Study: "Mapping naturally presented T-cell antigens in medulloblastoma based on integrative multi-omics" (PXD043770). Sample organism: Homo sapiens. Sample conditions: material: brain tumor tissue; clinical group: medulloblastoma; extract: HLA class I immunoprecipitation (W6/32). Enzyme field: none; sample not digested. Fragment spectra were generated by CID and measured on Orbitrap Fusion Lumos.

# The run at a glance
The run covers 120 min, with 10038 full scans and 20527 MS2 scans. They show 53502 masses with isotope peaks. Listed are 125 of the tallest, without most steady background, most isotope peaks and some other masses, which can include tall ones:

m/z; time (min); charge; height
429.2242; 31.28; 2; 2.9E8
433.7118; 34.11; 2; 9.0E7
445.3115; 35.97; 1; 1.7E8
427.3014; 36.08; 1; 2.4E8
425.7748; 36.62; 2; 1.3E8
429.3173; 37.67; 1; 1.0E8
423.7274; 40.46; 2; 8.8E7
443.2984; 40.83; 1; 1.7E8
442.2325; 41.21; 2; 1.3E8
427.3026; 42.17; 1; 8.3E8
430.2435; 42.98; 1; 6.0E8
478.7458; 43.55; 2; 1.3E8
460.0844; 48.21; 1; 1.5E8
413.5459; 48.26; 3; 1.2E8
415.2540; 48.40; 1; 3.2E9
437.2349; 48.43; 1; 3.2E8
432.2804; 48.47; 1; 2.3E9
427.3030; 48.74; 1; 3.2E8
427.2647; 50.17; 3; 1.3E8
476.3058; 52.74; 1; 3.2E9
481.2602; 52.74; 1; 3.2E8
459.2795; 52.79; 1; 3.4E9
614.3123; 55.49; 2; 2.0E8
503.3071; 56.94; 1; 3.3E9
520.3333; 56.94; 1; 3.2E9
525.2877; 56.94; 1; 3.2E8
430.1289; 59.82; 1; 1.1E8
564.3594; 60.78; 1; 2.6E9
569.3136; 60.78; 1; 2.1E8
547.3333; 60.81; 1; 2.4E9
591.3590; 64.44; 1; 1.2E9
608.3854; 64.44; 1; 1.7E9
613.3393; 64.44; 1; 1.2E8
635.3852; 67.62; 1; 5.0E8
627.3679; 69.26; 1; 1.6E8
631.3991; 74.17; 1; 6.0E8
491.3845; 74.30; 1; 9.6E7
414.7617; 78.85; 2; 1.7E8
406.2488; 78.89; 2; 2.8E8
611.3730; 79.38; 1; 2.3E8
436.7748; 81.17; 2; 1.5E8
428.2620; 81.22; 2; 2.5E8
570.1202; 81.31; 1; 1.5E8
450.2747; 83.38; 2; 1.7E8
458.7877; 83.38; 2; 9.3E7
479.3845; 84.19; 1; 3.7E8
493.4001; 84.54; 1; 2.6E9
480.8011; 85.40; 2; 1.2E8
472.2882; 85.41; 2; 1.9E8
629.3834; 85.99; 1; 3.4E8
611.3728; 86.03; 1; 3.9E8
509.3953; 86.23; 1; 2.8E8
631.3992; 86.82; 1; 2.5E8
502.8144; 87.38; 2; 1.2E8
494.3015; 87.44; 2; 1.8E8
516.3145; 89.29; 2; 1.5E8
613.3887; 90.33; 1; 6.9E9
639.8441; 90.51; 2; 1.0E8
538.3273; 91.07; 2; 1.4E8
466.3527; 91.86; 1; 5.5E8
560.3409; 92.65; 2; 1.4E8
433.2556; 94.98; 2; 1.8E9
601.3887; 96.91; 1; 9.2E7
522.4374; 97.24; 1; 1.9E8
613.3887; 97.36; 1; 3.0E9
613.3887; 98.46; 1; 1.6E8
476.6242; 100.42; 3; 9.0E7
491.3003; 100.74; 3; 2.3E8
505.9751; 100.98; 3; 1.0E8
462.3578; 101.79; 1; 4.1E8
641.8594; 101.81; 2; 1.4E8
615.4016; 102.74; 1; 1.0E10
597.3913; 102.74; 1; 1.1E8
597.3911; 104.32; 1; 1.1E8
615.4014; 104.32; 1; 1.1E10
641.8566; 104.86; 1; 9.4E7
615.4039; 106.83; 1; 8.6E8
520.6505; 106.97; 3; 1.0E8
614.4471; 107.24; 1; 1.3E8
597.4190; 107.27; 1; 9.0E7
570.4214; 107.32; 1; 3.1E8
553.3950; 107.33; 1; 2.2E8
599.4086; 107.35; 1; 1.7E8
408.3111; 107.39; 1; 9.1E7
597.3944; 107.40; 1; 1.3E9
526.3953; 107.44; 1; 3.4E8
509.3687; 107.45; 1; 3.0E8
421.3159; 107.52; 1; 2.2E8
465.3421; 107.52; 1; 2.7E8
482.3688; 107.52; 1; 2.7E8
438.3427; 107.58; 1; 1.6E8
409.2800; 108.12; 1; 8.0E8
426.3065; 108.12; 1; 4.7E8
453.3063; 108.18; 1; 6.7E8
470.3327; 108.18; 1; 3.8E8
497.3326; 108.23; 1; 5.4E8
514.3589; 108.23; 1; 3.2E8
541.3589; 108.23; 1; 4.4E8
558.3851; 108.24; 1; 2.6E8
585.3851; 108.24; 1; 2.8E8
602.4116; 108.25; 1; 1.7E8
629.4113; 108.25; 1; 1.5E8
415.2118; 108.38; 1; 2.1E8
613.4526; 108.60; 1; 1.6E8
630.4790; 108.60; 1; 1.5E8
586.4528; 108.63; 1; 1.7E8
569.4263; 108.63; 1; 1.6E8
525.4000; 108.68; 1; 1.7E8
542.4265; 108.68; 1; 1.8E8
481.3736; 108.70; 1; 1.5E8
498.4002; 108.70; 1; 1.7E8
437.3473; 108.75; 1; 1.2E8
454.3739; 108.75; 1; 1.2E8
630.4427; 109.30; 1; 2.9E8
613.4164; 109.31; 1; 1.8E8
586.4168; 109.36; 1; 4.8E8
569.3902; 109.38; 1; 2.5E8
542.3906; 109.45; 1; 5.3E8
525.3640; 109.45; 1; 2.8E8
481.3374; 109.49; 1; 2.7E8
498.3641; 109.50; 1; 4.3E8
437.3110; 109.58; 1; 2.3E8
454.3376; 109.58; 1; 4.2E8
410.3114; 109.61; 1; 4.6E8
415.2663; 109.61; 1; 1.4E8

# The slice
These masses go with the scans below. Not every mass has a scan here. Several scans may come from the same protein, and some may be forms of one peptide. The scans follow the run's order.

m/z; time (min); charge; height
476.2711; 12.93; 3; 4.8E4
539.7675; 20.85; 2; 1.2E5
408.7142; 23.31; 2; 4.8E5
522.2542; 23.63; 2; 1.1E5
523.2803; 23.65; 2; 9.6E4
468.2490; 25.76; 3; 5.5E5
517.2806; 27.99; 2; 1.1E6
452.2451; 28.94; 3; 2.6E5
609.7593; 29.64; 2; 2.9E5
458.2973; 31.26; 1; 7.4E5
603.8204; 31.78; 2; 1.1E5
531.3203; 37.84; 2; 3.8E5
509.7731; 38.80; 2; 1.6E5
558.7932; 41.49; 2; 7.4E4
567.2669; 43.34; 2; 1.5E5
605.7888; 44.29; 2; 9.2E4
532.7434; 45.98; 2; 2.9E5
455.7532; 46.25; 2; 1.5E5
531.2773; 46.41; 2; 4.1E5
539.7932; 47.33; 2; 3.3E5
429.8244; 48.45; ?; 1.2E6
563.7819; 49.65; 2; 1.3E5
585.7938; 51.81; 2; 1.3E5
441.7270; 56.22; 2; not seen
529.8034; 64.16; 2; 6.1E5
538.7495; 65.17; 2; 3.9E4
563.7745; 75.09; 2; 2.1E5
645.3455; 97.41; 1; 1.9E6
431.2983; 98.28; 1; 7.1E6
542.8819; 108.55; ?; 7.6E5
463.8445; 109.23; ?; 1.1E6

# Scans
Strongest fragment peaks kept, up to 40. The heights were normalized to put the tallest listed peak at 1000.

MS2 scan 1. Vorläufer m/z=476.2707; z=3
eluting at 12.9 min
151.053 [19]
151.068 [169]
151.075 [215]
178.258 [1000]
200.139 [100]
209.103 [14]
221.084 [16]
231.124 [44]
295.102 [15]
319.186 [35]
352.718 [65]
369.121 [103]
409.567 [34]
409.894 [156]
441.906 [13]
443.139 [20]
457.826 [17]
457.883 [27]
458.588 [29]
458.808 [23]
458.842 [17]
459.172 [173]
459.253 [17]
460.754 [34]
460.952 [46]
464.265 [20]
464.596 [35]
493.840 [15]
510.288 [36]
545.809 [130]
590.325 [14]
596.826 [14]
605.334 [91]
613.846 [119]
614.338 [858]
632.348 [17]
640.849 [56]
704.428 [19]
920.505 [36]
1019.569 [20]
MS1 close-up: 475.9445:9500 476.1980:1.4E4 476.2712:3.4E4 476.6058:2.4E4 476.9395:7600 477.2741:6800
Shortlist:
1. AKHAVSEGTKAVTK [98%]
From: Histone H2B type 1-H (H2BC9, Q93079) (or a close relative)
Peak identities: 704.428 is y7, 352.718 is y7^2, 920.505 is y9, 460.754 is y9^2, 1019.569 is y10, 510.288 is y10^2, 545.809 is y11^2, 614.338 is y12^2, 409.894 is y12^3, 200.139 is b2, 590.325 is b12^2, 640.849 is b13^2, 605.334 is y12-18^2, 319.186 is b3-18

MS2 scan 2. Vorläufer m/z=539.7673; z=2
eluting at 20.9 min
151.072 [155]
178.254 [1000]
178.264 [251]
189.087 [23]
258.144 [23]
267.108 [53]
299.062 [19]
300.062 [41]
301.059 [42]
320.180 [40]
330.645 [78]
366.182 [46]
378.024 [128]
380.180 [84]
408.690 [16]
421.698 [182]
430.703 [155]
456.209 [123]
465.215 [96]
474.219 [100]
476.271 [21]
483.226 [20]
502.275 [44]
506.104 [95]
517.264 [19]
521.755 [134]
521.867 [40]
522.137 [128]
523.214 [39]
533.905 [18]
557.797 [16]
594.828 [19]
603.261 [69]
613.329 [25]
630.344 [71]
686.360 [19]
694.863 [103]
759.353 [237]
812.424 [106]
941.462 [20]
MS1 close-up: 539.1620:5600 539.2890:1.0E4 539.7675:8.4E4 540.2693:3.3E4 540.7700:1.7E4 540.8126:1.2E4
Shortlist:
1. HEAQHGVTSL [99%]
From: POZ-, AT hook-, and zinc finger-containing protein 1 (PATZ1, Q9HBE1)
Peak identities: 320.180 is y3, 476.271 is y5, 613.329 is y6, 812.424 is y8, 941.462 is y9, 267.108 is b2, 603.261 is b5, 330.645 is b6^2, 759.353 is b7, 380.180 is b7^2, 430.703 is b8^2, 474.219 is b9^2, 421.698 is b8-18^2, 465.215 is b9-18^2, 258.144 is internal GVT

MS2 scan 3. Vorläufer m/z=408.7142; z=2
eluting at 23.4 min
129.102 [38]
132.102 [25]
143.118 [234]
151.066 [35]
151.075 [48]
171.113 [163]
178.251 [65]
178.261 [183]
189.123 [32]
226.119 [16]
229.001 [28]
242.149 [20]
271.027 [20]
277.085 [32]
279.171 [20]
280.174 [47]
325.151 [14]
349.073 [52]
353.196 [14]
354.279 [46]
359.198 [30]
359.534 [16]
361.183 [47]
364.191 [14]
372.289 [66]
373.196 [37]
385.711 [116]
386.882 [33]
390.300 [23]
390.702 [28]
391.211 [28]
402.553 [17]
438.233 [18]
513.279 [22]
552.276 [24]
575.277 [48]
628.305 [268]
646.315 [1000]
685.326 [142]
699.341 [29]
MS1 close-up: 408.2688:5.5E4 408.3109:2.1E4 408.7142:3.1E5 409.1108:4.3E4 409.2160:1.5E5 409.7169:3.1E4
Shortlist:
1. AVARDDGL [99%]
From: Transgelin-2 (TAGLN2, P37802)
Peak identities: 132.102 is y1, 189.123 is y2, 575.277 is y5, 646.315 is y6, 373.196 is y7^2, 171.113 is b2, 242.149 is b3, 513.279 is b5, 628.305 is b6, 685.326 is b7, 364.191 is y7-18^2, 143.118 is a2

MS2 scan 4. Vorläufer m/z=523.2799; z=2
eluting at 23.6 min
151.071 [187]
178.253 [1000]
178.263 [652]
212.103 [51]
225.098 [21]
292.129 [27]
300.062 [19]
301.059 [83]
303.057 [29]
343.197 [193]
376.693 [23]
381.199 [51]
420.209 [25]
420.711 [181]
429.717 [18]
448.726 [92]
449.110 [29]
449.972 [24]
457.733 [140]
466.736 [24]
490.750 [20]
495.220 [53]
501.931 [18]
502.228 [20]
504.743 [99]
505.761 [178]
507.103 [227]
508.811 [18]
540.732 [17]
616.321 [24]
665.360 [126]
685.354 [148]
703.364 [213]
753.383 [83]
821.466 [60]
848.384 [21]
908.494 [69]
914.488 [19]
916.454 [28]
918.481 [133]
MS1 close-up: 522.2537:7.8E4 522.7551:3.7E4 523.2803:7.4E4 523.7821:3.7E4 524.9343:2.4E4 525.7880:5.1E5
Shortlist:
1. HSRPPQPNI [99%]
From: Cingulin-like protein 1 (CGNL1, Q0VF96)
Peak identities: 343.197 is y3, 665.360 is y6, 821.466 is y7, 908.494 is y8, 225.098 is b2, 381.199 is b3, 703.364 is b6, 457.733 is b8^2, 685.354 is b6-18, 448.726 is b8-18^2

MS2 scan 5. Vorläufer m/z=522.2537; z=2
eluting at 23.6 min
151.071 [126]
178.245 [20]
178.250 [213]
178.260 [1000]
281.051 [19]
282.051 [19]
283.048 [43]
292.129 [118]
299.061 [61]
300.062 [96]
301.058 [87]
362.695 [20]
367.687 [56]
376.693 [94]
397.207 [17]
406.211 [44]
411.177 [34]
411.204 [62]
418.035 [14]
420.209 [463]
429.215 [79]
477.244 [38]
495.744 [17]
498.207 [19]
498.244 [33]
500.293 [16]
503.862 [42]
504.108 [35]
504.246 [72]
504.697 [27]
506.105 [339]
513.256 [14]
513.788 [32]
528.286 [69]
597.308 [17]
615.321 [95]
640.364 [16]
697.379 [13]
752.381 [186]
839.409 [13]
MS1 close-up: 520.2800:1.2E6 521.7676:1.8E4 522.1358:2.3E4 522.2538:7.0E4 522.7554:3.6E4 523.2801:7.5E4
Shortlist:
1. RSNGLSHSW [98%]
From: Disintegrin and metalloproteinase domain-containing protein 22 (ADAM22, Q9P0K1)
Peak identities: 292.129 is y2, 528.286 is b5, 615.321 is b6, 752.381 is b7, 376.693 is b7^2, 839.409 is b8, 420.209 is b8^2, 411.177 is y3-18, 498.207 is y4-18, 597.308 is b6-18, 367.687 is b7-18^2, 411.204 is b8-18^2, 500.293 is a5

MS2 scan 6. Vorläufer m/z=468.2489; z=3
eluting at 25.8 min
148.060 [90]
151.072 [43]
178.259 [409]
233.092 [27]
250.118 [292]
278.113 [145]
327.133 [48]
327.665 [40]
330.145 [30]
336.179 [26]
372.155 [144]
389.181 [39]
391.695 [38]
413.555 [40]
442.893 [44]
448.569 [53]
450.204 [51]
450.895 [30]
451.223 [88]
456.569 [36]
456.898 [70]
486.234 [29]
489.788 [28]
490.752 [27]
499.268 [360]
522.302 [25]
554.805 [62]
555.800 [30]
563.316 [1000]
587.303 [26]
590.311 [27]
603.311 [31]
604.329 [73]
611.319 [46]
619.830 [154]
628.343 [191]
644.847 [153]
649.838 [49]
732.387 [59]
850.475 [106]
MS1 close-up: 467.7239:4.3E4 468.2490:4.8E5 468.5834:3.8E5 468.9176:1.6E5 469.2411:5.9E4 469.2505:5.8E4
Shortlist:
1. NYKPPAQKSIQE [99%]
From: Rho GDP-dissociation inhibitor 1 (ARHGDIA, P52565)
Peak identities: 148.060 is y1, 604.329 is y5, 732.387 is y6, 499.268 is y9^2, 563.316 is y10^2, 644.847 is y11^2, 278.113 is b2, 336.179 is b6^2, 628.343 is b11^2, 587.303 is y5-17, 490.752 is y9-17^2, 554.805 is y10-17^2, 389.181 is b3-17, 486.234 is b4-17, 327.665 is b6-17^2, 391.695 is b7-17^2, 555.800 is b10-17^2, 619.830 is b11-17^2, 250.118 is a2, 522.302 is internal PPAQK

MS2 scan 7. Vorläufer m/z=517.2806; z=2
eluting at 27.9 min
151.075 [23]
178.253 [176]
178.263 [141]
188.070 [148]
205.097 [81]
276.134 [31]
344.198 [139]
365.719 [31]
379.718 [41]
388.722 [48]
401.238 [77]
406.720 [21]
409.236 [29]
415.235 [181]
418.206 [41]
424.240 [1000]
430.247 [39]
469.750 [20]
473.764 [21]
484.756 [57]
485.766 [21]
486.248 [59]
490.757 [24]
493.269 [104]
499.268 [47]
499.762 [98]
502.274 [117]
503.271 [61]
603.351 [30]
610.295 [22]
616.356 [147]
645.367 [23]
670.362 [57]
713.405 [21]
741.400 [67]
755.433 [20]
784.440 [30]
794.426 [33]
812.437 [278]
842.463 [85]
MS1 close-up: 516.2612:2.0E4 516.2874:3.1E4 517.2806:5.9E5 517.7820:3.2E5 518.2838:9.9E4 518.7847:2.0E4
Shortlist:
1. SSSRIRAAW [99%]
From: Nidogen-1 (NID1, P14543)
Peak identities: 205.097 is y1, 276.134 is y2, 503.271 is y4, 616.356 is y5, 430.247 is y7^2, 473.764 is y8^2, 418.206 is b4, 344.198 is b6^2, 379.718 is b7^2, 415.235 is b8^2, 486.248 is y4-17, 755.433 is y6-17, 842.463 is y7-17, 670.362 is b6-17, 741.400 is b7-17, 812.437 is b8-17, 406.720 is b8-17^2

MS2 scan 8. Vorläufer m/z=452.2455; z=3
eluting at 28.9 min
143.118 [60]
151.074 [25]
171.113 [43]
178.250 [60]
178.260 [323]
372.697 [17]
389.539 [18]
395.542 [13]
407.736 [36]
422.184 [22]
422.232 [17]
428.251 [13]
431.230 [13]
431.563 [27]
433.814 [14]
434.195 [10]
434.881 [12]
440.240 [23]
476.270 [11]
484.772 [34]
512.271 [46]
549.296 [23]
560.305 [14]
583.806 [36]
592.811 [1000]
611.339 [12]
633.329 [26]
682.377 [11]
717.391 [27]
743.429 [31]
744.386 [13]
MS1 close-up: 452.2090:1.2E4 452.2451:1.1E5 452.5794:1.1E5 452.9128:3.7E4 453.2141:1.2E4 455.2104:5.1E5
Shortlist:
1. AVSEGTKAVTKYT [99%]
From: Histone H2B type 1-H (H2BC9, Q93079) (or a close relative)
Peak identities: 512.271 is y4, 611.339 is y5, 682.377 is y6, 484.772 is y9^2, 549.296 is y10^2, 592.811 is y11^2, 395.542 is y11^3, 171.113 is b2, 744.386 is b8, 372.697 is b8^2, 422.232 is b9^2, 583.806 is y11-18^2, 143.118 is a2

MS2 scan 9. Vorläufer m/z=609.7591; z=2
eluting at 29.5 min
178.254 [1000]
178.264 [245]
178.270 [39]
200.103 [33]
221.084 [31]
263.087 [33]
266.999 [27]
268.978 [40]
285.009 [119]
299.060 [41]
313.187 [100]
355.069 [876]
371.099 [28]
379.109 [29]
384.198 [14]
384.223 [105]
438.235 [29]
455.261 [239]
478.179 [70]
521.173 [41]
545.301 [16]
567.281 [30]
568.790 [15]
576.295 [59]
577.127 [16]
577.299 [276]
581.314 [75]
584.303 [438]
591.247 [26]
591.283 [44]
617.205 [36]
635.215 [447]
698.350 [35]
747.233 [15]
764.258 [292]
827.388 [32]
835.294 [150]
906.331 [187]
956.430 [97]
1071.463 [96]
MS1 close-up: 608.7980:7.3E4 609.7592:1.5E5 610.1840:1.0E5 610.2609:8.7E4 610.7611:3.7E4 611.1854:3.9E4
Shortlist:
1. AQIAAENEEDE [99%]
From: Rho GDP-dissociation inhibitor 1 (ARHGDIA, P52565)
Peak identities: 263.087 is y2, 521.173 is y4, 635.215 is y5, 764.258 is y6, 835.294 is y7, 906.331 is y8, 200.103 is b2, 313.187 is b3, 384.223 is b4, 455.261 is b5, 584.303 is b6, 698.350 is b7, 827.388 is b8, 956.430 is b9, 1071.463 is b10, 617.205 is y5-18, 747.233 is y6-17, 438.235 is b5-17, 567.281 is b6-17

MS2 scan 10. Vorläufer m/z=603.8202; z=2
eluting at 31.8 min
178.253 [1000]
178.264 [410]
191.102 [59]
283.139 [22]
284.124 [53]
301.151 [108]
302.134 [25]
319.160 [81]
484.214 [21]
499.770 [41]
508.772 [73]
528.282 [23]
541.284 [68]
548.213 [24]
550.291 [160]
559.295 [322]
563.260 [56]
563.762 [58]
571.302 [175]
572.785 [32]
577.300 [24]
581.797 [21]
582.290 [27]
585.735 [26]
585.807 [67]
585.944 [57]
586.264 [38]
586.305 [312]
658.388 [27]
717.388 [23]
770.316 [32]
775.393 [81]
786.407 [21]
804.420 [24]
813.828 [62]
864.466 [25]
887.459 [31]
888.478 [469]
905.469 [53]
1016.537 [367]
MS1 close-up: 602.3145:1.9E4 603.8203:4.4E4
Shortlist:
1. STITSREIQTA [99%]
From: Histone H2B type 1-H (H2BC9, Q93079) (or a close relative)
Peak identities: 191.102 is y2, 319.160 is y3, 717.388 is y6, 804.420 is y7, 905.469 is y8, 775.393 is b7, 888.478 is b8, 1016.537 is b9, 508.772 is b9^2, 559.295 is b10^2, 301.151 is y3-18, 302.134 is y3-17, 786.407 is y7-18, 887.459 is y8-18, 499.770 is b9-18^2, 550.291 is b10-18^2

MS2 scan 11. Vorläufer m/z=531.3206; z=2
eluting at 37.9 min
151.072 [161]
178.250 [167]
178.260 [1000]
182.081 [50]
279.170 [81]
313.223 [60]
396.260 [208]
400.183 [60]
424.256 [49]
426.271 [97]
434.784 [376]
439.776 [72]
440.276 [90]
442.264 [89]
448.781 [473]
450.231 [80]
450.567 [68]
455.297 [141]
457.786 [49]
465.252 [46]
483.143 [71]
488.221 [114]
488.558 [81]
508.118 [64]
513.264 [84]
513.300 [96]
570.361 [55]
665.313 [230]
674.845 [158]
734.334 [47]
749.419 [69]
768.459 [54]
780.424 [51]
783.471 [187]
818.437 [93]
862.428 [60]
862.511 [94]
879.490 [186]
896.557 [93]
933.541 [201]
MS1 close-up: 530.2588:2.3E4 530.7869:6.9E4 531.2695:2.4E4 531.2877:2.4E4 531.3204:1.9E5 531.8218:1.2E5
Shortlist:
1. KAIEKNVLF [99%]
From: cAMP-dependent protein kinase type I-alpha regulatory subunit (PRKAR1A, P10644)
Peak identities: 279.170 is y2, 749.419 is y6, 862.511 is y7, 933.541 is y8, 313.223 is b3, 442.264 is b4, 570.361 is b5, 783.471 is b7, 896.557 is b8, 448.781 is b8^2, 424.256 is b4-18, 439.776 is b8-18^2, 455.297 is internal KNVL

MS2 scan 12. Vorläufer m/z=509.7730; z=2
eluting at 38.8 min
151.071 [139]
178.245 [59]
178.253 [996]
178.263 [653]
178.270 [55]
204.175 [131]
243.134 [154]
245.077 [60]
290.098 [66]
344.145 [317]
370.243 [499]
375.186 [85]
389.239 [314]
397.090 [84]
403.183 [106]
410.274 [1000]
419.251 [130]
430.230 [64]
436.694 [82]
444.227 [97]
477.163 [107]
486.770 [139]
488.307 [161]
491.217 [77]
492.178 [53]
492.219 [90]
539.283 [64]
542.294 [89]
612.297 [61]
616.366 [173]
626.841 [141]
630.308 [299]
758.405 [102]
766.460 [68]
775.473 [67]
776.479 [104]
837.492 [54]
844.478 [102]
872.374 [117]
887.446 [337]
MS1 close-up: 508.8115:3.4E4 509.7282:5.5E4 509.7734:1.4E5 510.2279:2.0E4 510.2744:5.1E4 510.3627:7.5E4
Shortlist:
1. SSDIQVKEL [99%]
From: Stathmin (STMN1, P16949)
Peak identities: 389.239 is y3, 488.307 is y4, 616.366 is y5, 844.478 is y7, 290.098 is b3, 403.183 is b4, 630.308 is b6, 758.405 is b7, 887.446 is b8, 444.227 is b8^2, 243.134 is y2-18, 612.297 is b6-18, 375.186 is a4

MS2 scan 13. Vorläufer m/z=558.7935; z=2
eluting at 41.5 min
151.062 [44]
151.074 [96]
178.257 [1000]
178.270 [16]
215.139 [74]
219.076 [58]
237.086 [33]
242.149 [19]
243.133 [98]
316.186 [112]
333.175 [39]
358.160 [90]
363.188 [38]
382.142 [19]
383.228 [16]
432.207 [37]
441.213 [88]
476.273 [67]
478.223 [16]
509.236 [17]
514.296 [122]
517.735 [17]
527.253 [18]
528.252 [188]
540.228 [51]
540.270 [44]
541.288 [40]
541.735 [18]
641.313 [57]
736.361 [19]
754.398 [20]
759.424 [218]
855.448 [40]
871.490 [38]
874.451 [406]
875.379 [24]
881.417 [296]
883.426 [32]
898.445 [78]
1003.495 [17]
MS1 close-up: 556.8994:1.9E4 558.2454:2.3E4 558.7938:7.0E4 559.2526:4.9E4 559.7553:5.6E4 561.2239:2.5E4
Shortlist:
1. LEDPSVLTKD [99%]
From: Lamina-associated polypeptide 2, isoform alpha (TMPO, P42166)
Peak identities: 363.188 is y3, 476.273 is y4, 759.424 is y7, 874.451 is y8, 1003.495 is y9, 243.133 is b2, 358.160 is b3, 641.313 is b6, 754.398 is b7, 855.448 is b8, 215.139 is a2

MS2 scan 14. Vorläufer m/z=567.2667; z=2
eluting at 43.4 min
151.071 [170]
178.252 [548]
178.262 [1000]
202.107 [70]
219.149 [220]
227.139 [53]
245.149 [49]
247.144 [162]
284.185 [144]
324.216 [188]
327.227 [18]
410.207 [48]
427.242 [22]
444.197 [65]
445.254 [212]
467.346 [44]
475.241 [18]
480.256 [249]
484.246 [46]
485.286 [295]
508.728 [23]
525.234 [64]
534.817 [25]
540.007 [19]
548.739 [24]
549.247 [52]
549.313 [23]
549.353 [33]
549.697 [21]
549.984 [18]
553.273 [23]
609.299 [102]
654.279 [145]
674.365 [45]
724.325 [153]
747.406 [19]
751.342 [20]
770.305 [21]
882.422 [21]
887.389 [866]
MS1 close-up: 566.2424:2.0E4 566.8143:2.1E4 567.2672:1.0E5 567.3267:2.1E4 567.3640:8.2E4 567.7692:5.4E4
Shortlist:
1. FVYDEPGHAV [99%]
From: Myoferlin (MYOF, Q9NZM1)
Peak identities: 480.256 is y5, 609.299 is y6, 724.325 is y7, 887.389 is y8, 444.197 is y8^2, 247.144 is b2, 410.207 is b3, 525.234 is b4, 654.279 is b5, 508.728 is b9^2, 219.149 is a2

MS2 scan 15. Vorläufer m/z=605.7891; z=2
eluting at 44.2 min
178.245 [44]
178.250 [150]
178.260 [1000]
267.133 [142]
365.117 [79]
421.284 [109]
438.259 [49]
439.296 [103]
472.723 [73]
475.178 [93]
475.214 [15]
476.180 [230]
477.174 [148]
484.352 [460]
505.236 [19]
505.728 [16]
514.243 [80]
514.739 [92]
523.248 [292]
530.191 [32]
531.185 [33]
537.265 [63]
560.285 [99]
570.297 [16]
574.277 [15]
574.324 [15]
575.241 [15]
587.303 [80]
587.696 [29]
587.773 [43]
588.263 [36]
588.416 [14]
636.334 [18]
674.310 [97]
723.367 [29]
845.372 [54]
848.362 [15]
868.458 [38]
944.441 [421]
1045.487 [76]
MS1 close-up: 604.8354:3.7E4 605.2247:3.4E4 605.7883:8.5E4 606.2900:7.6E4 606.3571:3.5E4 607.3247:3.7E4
Shortlist:
1. RSDESVGNVTF [99%]
From: Interferon alpha/beta receptor 1 (IFNAR1, P17181)
Peak identities: 267.133 is y2, 537.265 is y5, 636.334 is y6, 723.367 is y7, 575.241 is b5, 674.310 is b6, 845.372 is b8, 944.441 is b9, 472.723 is b9^2, 1045.487 is b10, 523.248 is b10^2, 514.243 is b10-18^2, 514.739 is b10-17^2

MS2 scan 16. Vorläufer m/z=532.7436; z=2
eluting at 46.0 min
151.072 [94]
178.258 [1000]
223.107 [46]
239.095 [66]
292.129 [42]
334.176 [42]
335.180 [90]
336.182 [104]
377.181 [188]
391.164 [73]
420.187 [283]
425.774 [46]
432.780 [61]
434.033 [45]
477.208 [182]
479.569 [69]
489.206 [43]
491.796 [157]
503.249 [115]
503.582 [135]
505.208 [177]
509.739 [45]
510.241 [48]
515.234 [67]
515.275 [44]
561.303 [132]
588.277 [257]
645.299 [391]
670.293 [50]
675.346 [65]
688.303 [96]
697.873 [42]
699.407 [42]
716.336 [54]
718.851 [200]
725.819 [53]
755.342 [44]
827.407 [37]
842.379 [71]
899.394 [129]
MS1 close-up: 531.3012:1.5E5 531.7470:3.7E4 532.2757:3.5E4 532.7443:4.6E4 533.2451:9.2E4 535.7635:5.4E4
Shortlist:
1. YQGAGGPGPGGF [99%]
From: Heat shock 70 kDa protein 1A (HSPA1A, P0DMV8)
Peak identities: 223.107 is y2, 377.181 is y4, 588.277 is y7, 645.299 is y8, 716.336 is y9, 292.129 is b2, 420.187 is b4, 477.208 is b5, 688.303 is b8, 842.379 is b10, 899.394 is b11, 670.293 is b8-18

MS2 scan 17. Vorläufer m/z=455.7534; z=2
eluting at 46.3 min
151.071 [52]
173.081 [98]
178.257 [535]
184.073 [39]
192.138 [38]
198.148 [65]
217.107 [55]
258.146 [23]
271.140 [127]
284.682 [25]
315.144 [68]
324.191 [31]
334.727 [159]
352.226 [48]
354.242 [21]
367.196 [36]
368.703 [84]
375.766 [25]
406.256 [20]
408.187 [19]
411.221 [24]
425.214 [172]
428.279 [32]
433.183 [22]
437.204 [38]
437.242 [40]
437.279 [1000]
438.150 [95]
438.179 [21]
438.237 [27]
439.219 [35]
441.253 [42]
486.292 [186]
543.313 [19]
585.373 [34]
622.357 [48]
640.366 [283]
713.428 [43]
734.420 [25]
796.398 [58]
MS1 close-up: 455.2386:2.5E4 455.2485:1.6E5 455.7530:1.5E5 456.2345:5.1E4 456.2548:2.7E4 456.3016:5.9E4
Shortlist:
1. GVNPGPIVGT [90%]
From: Lamina-associated polypeptide 2, isoform alpha (TMPO, P42166)
Peak identities: 486.292 is y5, 543.313 is y6, 640.366 is y7, 271.140 is b3, 425.214 is b5, 734.420 is b8, 258.146 is y3-18, 622.357 is y7-18, 408.187 is b5-17

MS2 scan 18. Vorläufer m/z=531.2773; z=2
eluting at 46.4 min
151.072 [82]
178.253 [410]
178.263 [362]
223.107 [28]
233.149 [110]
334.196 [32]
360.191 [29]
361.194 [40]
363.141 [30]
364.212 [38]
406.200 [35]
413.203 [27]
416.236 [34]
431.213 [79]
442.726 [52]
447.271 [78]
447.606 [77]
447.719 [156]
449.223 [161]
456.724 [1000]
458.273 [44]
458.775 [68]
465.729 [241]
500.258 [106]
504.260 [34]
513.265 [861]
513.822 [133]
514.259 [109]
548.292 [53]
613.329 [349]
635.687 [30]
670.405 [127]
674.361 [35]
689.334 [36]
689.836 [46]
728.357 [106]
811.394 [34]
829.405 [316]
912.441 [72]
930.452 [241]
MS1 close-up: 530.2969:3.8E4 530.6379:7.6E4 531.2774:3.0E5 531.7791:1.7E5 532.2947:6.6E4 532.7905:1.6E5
Shortlist:
1. RDLEVDTTL [99%]
From: Collagen alpha-1(I) chain (COL1A1, P02452)
Peak identities: 233.149 is y2, 334.196 is y3, 449.223 is y4, 548.292 is y5, 514.259 is b4, 613.329 is b5, 728.357 is b6, 829.405 is b7, 930.452 is b8, 465.729 is b8^2, 431.213 is y4-18, 811.394 is b7-18, 406.200 is b7-18^2, 912.441 is b8-18, 456.724 is b8-18^2

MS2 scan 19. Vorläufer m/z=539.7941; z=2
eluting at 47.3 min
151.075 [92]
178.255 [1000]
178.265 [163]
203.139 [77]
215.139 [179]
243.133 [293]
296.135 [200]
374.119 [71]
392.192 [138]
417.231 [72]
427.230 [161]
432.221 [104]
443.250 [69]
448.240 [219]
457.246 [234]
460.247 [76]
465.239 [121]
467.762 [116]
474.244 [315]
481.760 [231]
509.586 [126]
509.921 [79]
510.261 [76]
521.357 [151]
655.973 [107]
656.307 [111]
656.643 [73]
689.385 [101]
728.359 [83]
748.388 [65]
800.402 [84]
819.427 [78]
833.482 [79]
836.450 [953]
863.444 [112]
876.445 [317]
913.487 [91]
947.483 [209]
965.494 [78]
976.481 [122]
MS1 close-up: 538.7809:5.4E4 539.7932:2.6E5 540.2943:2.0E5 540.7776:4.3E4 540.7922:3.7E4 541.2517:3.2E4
Shortlist:
1. IEFKETQAL [99%]
From: Eukaryotic initiation factor 4A-II (EIF4A2, Q14240)
Peak identities: 203.139 is y2, 689.385 is y6, 836.450 is y7, 965.494 is y8, 243.133 is b2, 748.388 is b6, 876.445 is b7, 947.483 is b8, 474.244 is b8^2, 819.427 is y7-17, 465.239 is b8-18^2, 215.139 is a2

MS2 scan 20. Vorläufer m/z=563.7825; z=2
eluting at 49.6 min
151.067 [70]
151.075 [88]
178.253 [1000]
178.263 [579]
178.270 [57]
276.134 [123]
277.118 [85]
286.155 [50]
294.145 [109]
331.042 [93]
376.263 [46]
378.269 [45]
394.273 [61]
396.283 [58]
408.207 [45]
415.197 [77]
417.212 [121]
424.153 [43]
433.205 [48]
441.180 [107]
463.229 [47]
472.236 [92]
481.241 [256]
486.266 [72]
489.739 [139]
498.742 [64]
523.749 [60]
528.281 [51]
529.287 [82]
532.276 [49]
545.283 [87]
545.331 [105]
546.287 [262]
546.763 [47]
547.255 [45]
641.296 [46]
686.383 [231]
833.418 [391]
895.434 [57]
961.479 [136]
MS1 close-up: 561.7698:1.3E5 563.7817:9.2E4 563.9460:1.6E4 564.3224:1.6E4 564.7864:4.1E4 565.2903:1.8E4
Shortlist:
1. RTLDSLM(+15.99)QF [99%]
From: Signal transducer and activator of transcription 3 (STAT3, P40763)
Peak identities: 294.145 is y2, 441.180 is y3, 641.296 is y5, 486.266 is b4, 686.383 is b6, 833.418 is b7, 417.212 is b7^2, 961.479 is b8, 481.241 is b8^2, 276.134 is y2-18, 277.118 is y2-17, 424.153 is y3-17, 408.207 is b7-18^2, 472.236 is b8-18^2

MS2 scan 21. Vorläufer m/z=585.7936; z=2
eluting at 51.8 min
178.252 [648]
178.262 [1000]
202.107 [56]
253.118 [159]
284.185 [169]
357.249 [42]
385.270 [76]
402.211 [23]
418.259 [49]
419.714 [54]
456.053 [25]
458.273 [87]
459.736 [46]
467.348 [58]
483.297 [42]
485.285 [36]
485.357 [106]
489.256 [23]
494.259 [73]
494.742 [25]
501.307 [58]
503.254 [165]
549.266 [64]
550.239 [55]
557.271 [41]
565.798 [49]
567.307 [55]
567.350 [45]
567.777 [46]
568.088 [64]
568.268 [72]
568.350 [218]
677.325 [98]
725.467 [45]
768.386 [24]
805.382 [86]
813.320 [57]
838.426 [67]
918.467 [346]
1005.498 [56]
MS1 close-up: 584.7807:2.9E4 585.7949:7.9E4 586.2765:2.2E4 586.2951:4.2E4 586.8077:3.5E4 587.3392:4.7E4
Shortlist:
1. SEKGFQQISF [99%]
From: DNA topoisomerase 2-alpha (TOP2A, P11388) (or a close relative)
Peak identities: 253.118 is y2, 494.259 is y4, 549.266 is b5, 677.325 is b6, 805.382 is b7, 918.467 is b8, 459.736 is b8^2, 1005.498 is b9, 503.254 is b9^2, 494.742 is b9-17^2

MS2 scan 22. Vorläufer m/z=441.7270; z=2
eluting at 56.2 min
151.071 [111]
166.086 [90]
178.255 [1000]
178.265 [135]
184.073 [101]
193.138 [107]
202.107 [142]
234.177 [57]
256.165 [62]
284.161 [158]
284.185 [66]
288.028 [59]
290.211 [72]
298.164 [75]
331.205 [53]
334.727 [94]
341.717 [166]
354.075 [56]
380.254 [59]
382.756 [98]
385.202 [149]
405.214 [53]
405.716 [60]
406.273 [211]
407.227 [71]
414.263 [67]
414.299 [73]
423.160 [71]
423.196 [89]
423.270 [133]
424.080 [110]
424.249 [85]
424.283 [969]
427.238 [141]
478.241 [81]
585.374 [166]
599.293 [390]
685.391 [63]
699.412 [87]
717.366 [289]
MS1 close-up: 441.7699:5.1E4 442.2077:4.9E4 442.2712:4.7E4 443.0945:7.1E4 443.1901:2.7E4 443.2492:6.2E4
Shortlist:
1. (+42.01)-AGLGHPAAF [99%]
From: N(G),N(G)-dimethylarginine dimethylaminohydrolase 1 (DDAH1, O94760)
Peak identities: 166.086 is y1, 405.214 is y4, 599.293 is y6, 385.202 is y8^2, 284.161 is b3, 478.241 is b5, 717.366 is b8, 256.165 is a3

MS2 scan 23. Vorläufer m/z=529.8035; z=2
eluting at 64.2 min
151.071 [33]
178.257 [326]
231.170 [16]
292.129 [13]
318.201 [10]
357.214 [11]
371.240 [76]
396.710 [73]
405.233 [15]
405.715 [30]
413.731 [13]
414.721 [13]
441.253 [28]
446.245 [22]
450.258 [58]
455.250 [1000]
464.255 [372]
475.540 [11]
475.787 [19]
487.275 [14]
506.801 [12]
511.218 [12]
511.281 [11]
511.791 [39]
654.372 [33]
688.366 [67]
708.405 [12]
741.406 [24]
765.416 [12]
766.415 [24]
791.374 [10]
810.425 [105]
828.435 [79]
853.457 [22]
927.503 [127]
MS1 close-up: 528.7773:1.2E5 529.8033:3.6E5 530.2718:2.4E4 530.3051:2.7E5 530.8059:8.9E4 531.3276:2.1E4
Shortlist:
1. RTLPWSSVL [99%]
From: TBC1 domain family member 10A (TBC1D10A, Q9BXI6)
Peak identities: 231.170 is y2, 318.201 is y3, 405.233 is y4, 688.366 is y6, 371.240 is b3, 654.372 is b5, 741.406 is b6, 828.435 is b7, 414.721 is b7^2, 927.503 is b8, 464.255 is b8^2, 810.425 is b7-18, 405.715 is b7-18^2, 455.250 is b8-18^2

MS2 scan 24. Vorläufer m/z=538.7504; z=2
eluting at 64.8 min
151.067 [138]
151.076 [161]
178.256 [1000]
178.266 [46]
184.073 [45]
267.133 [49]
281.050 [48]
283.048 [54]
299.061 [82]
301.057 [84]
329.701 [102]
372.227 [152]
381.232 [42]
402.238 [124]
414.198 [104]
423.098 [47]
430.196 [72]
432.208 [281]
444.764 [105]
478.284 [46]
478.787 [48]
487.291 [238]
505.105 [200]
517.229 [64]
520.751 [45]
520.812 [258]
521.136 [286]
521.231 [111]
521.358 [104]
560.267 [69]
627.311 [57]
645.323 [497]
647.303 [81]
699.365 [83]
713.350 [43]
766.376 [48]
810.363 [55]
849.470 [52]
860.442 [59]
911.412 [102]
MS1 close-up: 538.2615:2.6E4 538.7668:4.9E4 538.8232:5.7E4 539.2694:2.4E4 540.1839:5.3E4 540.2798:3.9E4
Shortlist:
1. YEAPVSYTF [90%]
From: Cingulin-like protein 1 (CGNL1, Q0VF96)
Peak identities: 267.133 is y2, 430.196 is y3, 517.229 is y4, 713.350 is y6, 560.267 is b5, 647.303 is b6, 810.363 is b7, 911.412 is b8, 766.376 is y7-18

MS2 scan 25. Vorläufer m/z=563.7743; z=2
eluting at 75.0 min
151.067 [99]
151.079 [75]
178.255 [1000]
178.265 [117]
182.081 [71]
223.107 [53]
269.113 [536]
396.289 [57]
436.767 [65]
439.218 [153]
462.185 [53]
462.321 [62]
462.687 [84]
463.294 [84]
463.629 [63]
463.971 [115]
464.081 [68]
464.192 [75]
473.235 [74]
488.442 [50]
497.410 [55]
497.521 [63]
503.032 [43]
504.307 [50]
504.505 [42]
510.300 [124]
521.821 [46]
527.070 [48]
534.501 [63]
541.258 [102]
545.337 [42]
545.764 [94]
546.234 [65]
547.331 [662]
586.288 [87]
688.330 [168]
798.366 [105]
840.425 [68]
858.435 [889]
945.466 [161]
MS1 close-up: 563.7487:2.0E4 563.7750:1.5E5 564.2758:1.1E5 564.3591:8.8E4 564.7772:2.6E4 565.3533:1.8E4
Shortlist:
1. QSLPDFGISY [99%]
From: Fermitin family homolog 3 (FERMT3, Q86UX7)
Peak identities: 182.081 is y1, 269.113 is y2, 439.218 is y4, 586.288 is y5, 798.366 is y7, 541.258 is b5, 688.330 is b6, 858.435 is b8, 945.466 is b9, 840.425 is b8-18

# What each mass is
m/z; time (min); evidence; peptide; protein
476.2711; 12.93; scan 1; AKHAVSEGTKAVTK; H2BC9 (or a close relative)
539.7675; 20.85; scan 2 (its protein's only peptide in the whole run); HEAQHGVTSL; PATZ1 (rests on one peptide)
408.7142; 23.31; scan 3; AVARDDGL; TAGLN2
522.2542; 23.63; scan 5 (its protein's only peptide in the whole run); RSNGLSHSW; ADAM22 (rests on one peptide)
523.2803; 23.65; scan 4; HSRPPQPNI; CGNL1
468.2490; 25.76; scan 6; NYKPPAQKSIQE; ARHGDIA
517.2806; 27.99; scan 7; SSSRIRAAW; NID1
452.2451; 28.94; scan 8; AVSEGTKAVTKYT; H2BC9 (or a close relative)
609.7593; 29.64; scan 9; AQIAAENEEDE; ARHGDIA
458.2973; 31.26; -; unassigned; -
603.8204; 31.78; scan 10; STITSREIQTA; H2BC9 (or a close relative)
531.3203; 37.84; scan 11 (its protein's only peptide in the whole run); KAIEKNVLF; PRKAR1A (rests on one peptide)
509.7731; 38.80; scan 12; SSDIQVKEL; STMN1
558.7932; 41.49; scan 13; LEDPSVLTKD; TMPO
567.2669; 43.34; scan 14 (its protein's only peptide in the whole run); FVYDEPGHAV; MYOF (rests on one peptide)
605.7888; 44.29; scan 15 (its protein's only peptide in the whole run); RSDESVGNVTF; IFNAR1 (rests on one peptide)
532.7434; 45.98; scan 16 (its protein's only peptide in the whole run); YQGAGGPGPGGF; HSPA1A (rests on one peptide)
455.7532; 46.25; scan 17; GVNPGPIVGT; TMPO
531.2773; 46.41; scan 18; RDLEVDTTL; COL1A1
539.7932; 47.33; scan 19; IEFKETQAL; EIF4A2
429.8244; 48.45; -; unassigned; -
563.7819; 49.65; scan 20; RTLDSLM(+15.99)QF; STAT3
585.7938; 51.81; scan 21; SEKGFQQISF; TOP2A (or a close relative)
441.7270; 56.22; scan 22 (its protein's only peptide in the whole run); (+42.01)-AGLGHPAAF; DDAH1 (rests on one peptide)
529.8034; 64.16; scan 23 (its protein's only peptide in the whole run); RTLPWSSVL; TBC1D10A (rests on one peptide)
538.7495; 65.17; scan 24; YEAPVSYTF; CGNL1
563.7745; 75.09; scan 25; QSLPDFGISY; FERMT3
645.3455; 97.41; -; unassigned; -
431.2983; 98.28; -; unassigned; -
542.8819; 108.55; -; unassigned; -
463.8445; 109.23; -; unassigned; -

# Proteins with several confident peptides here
- Scans 1, 8 and 10: 3 peptides of Histone H2B type 1-H (H2BC9, Q93079). These scans cover residues 88-98 and 108-123 of its 126 residues. Each could also come from a close relative.
- Scans 4 and 24: 2 peptides of Cingulin-like protein 1 (CGNL1, Q0VF96). These scans cover residues 458-466 and 1284-1292 of its 1302 residues.
- Scans 6 and 9: 2 peptides of Rho GDP-dissociation inhibitor 1 (ARHGDIA, P52565). These scans cover residues 12-22 and 26-37 of its 204 residues.
- Scans 13 and 17: 2 peptides of Lamina-associated polypeptide 2, isoform alpha (TMPO, P42166). These scans cover residues 5-14 and 128-137 of its 694 residues.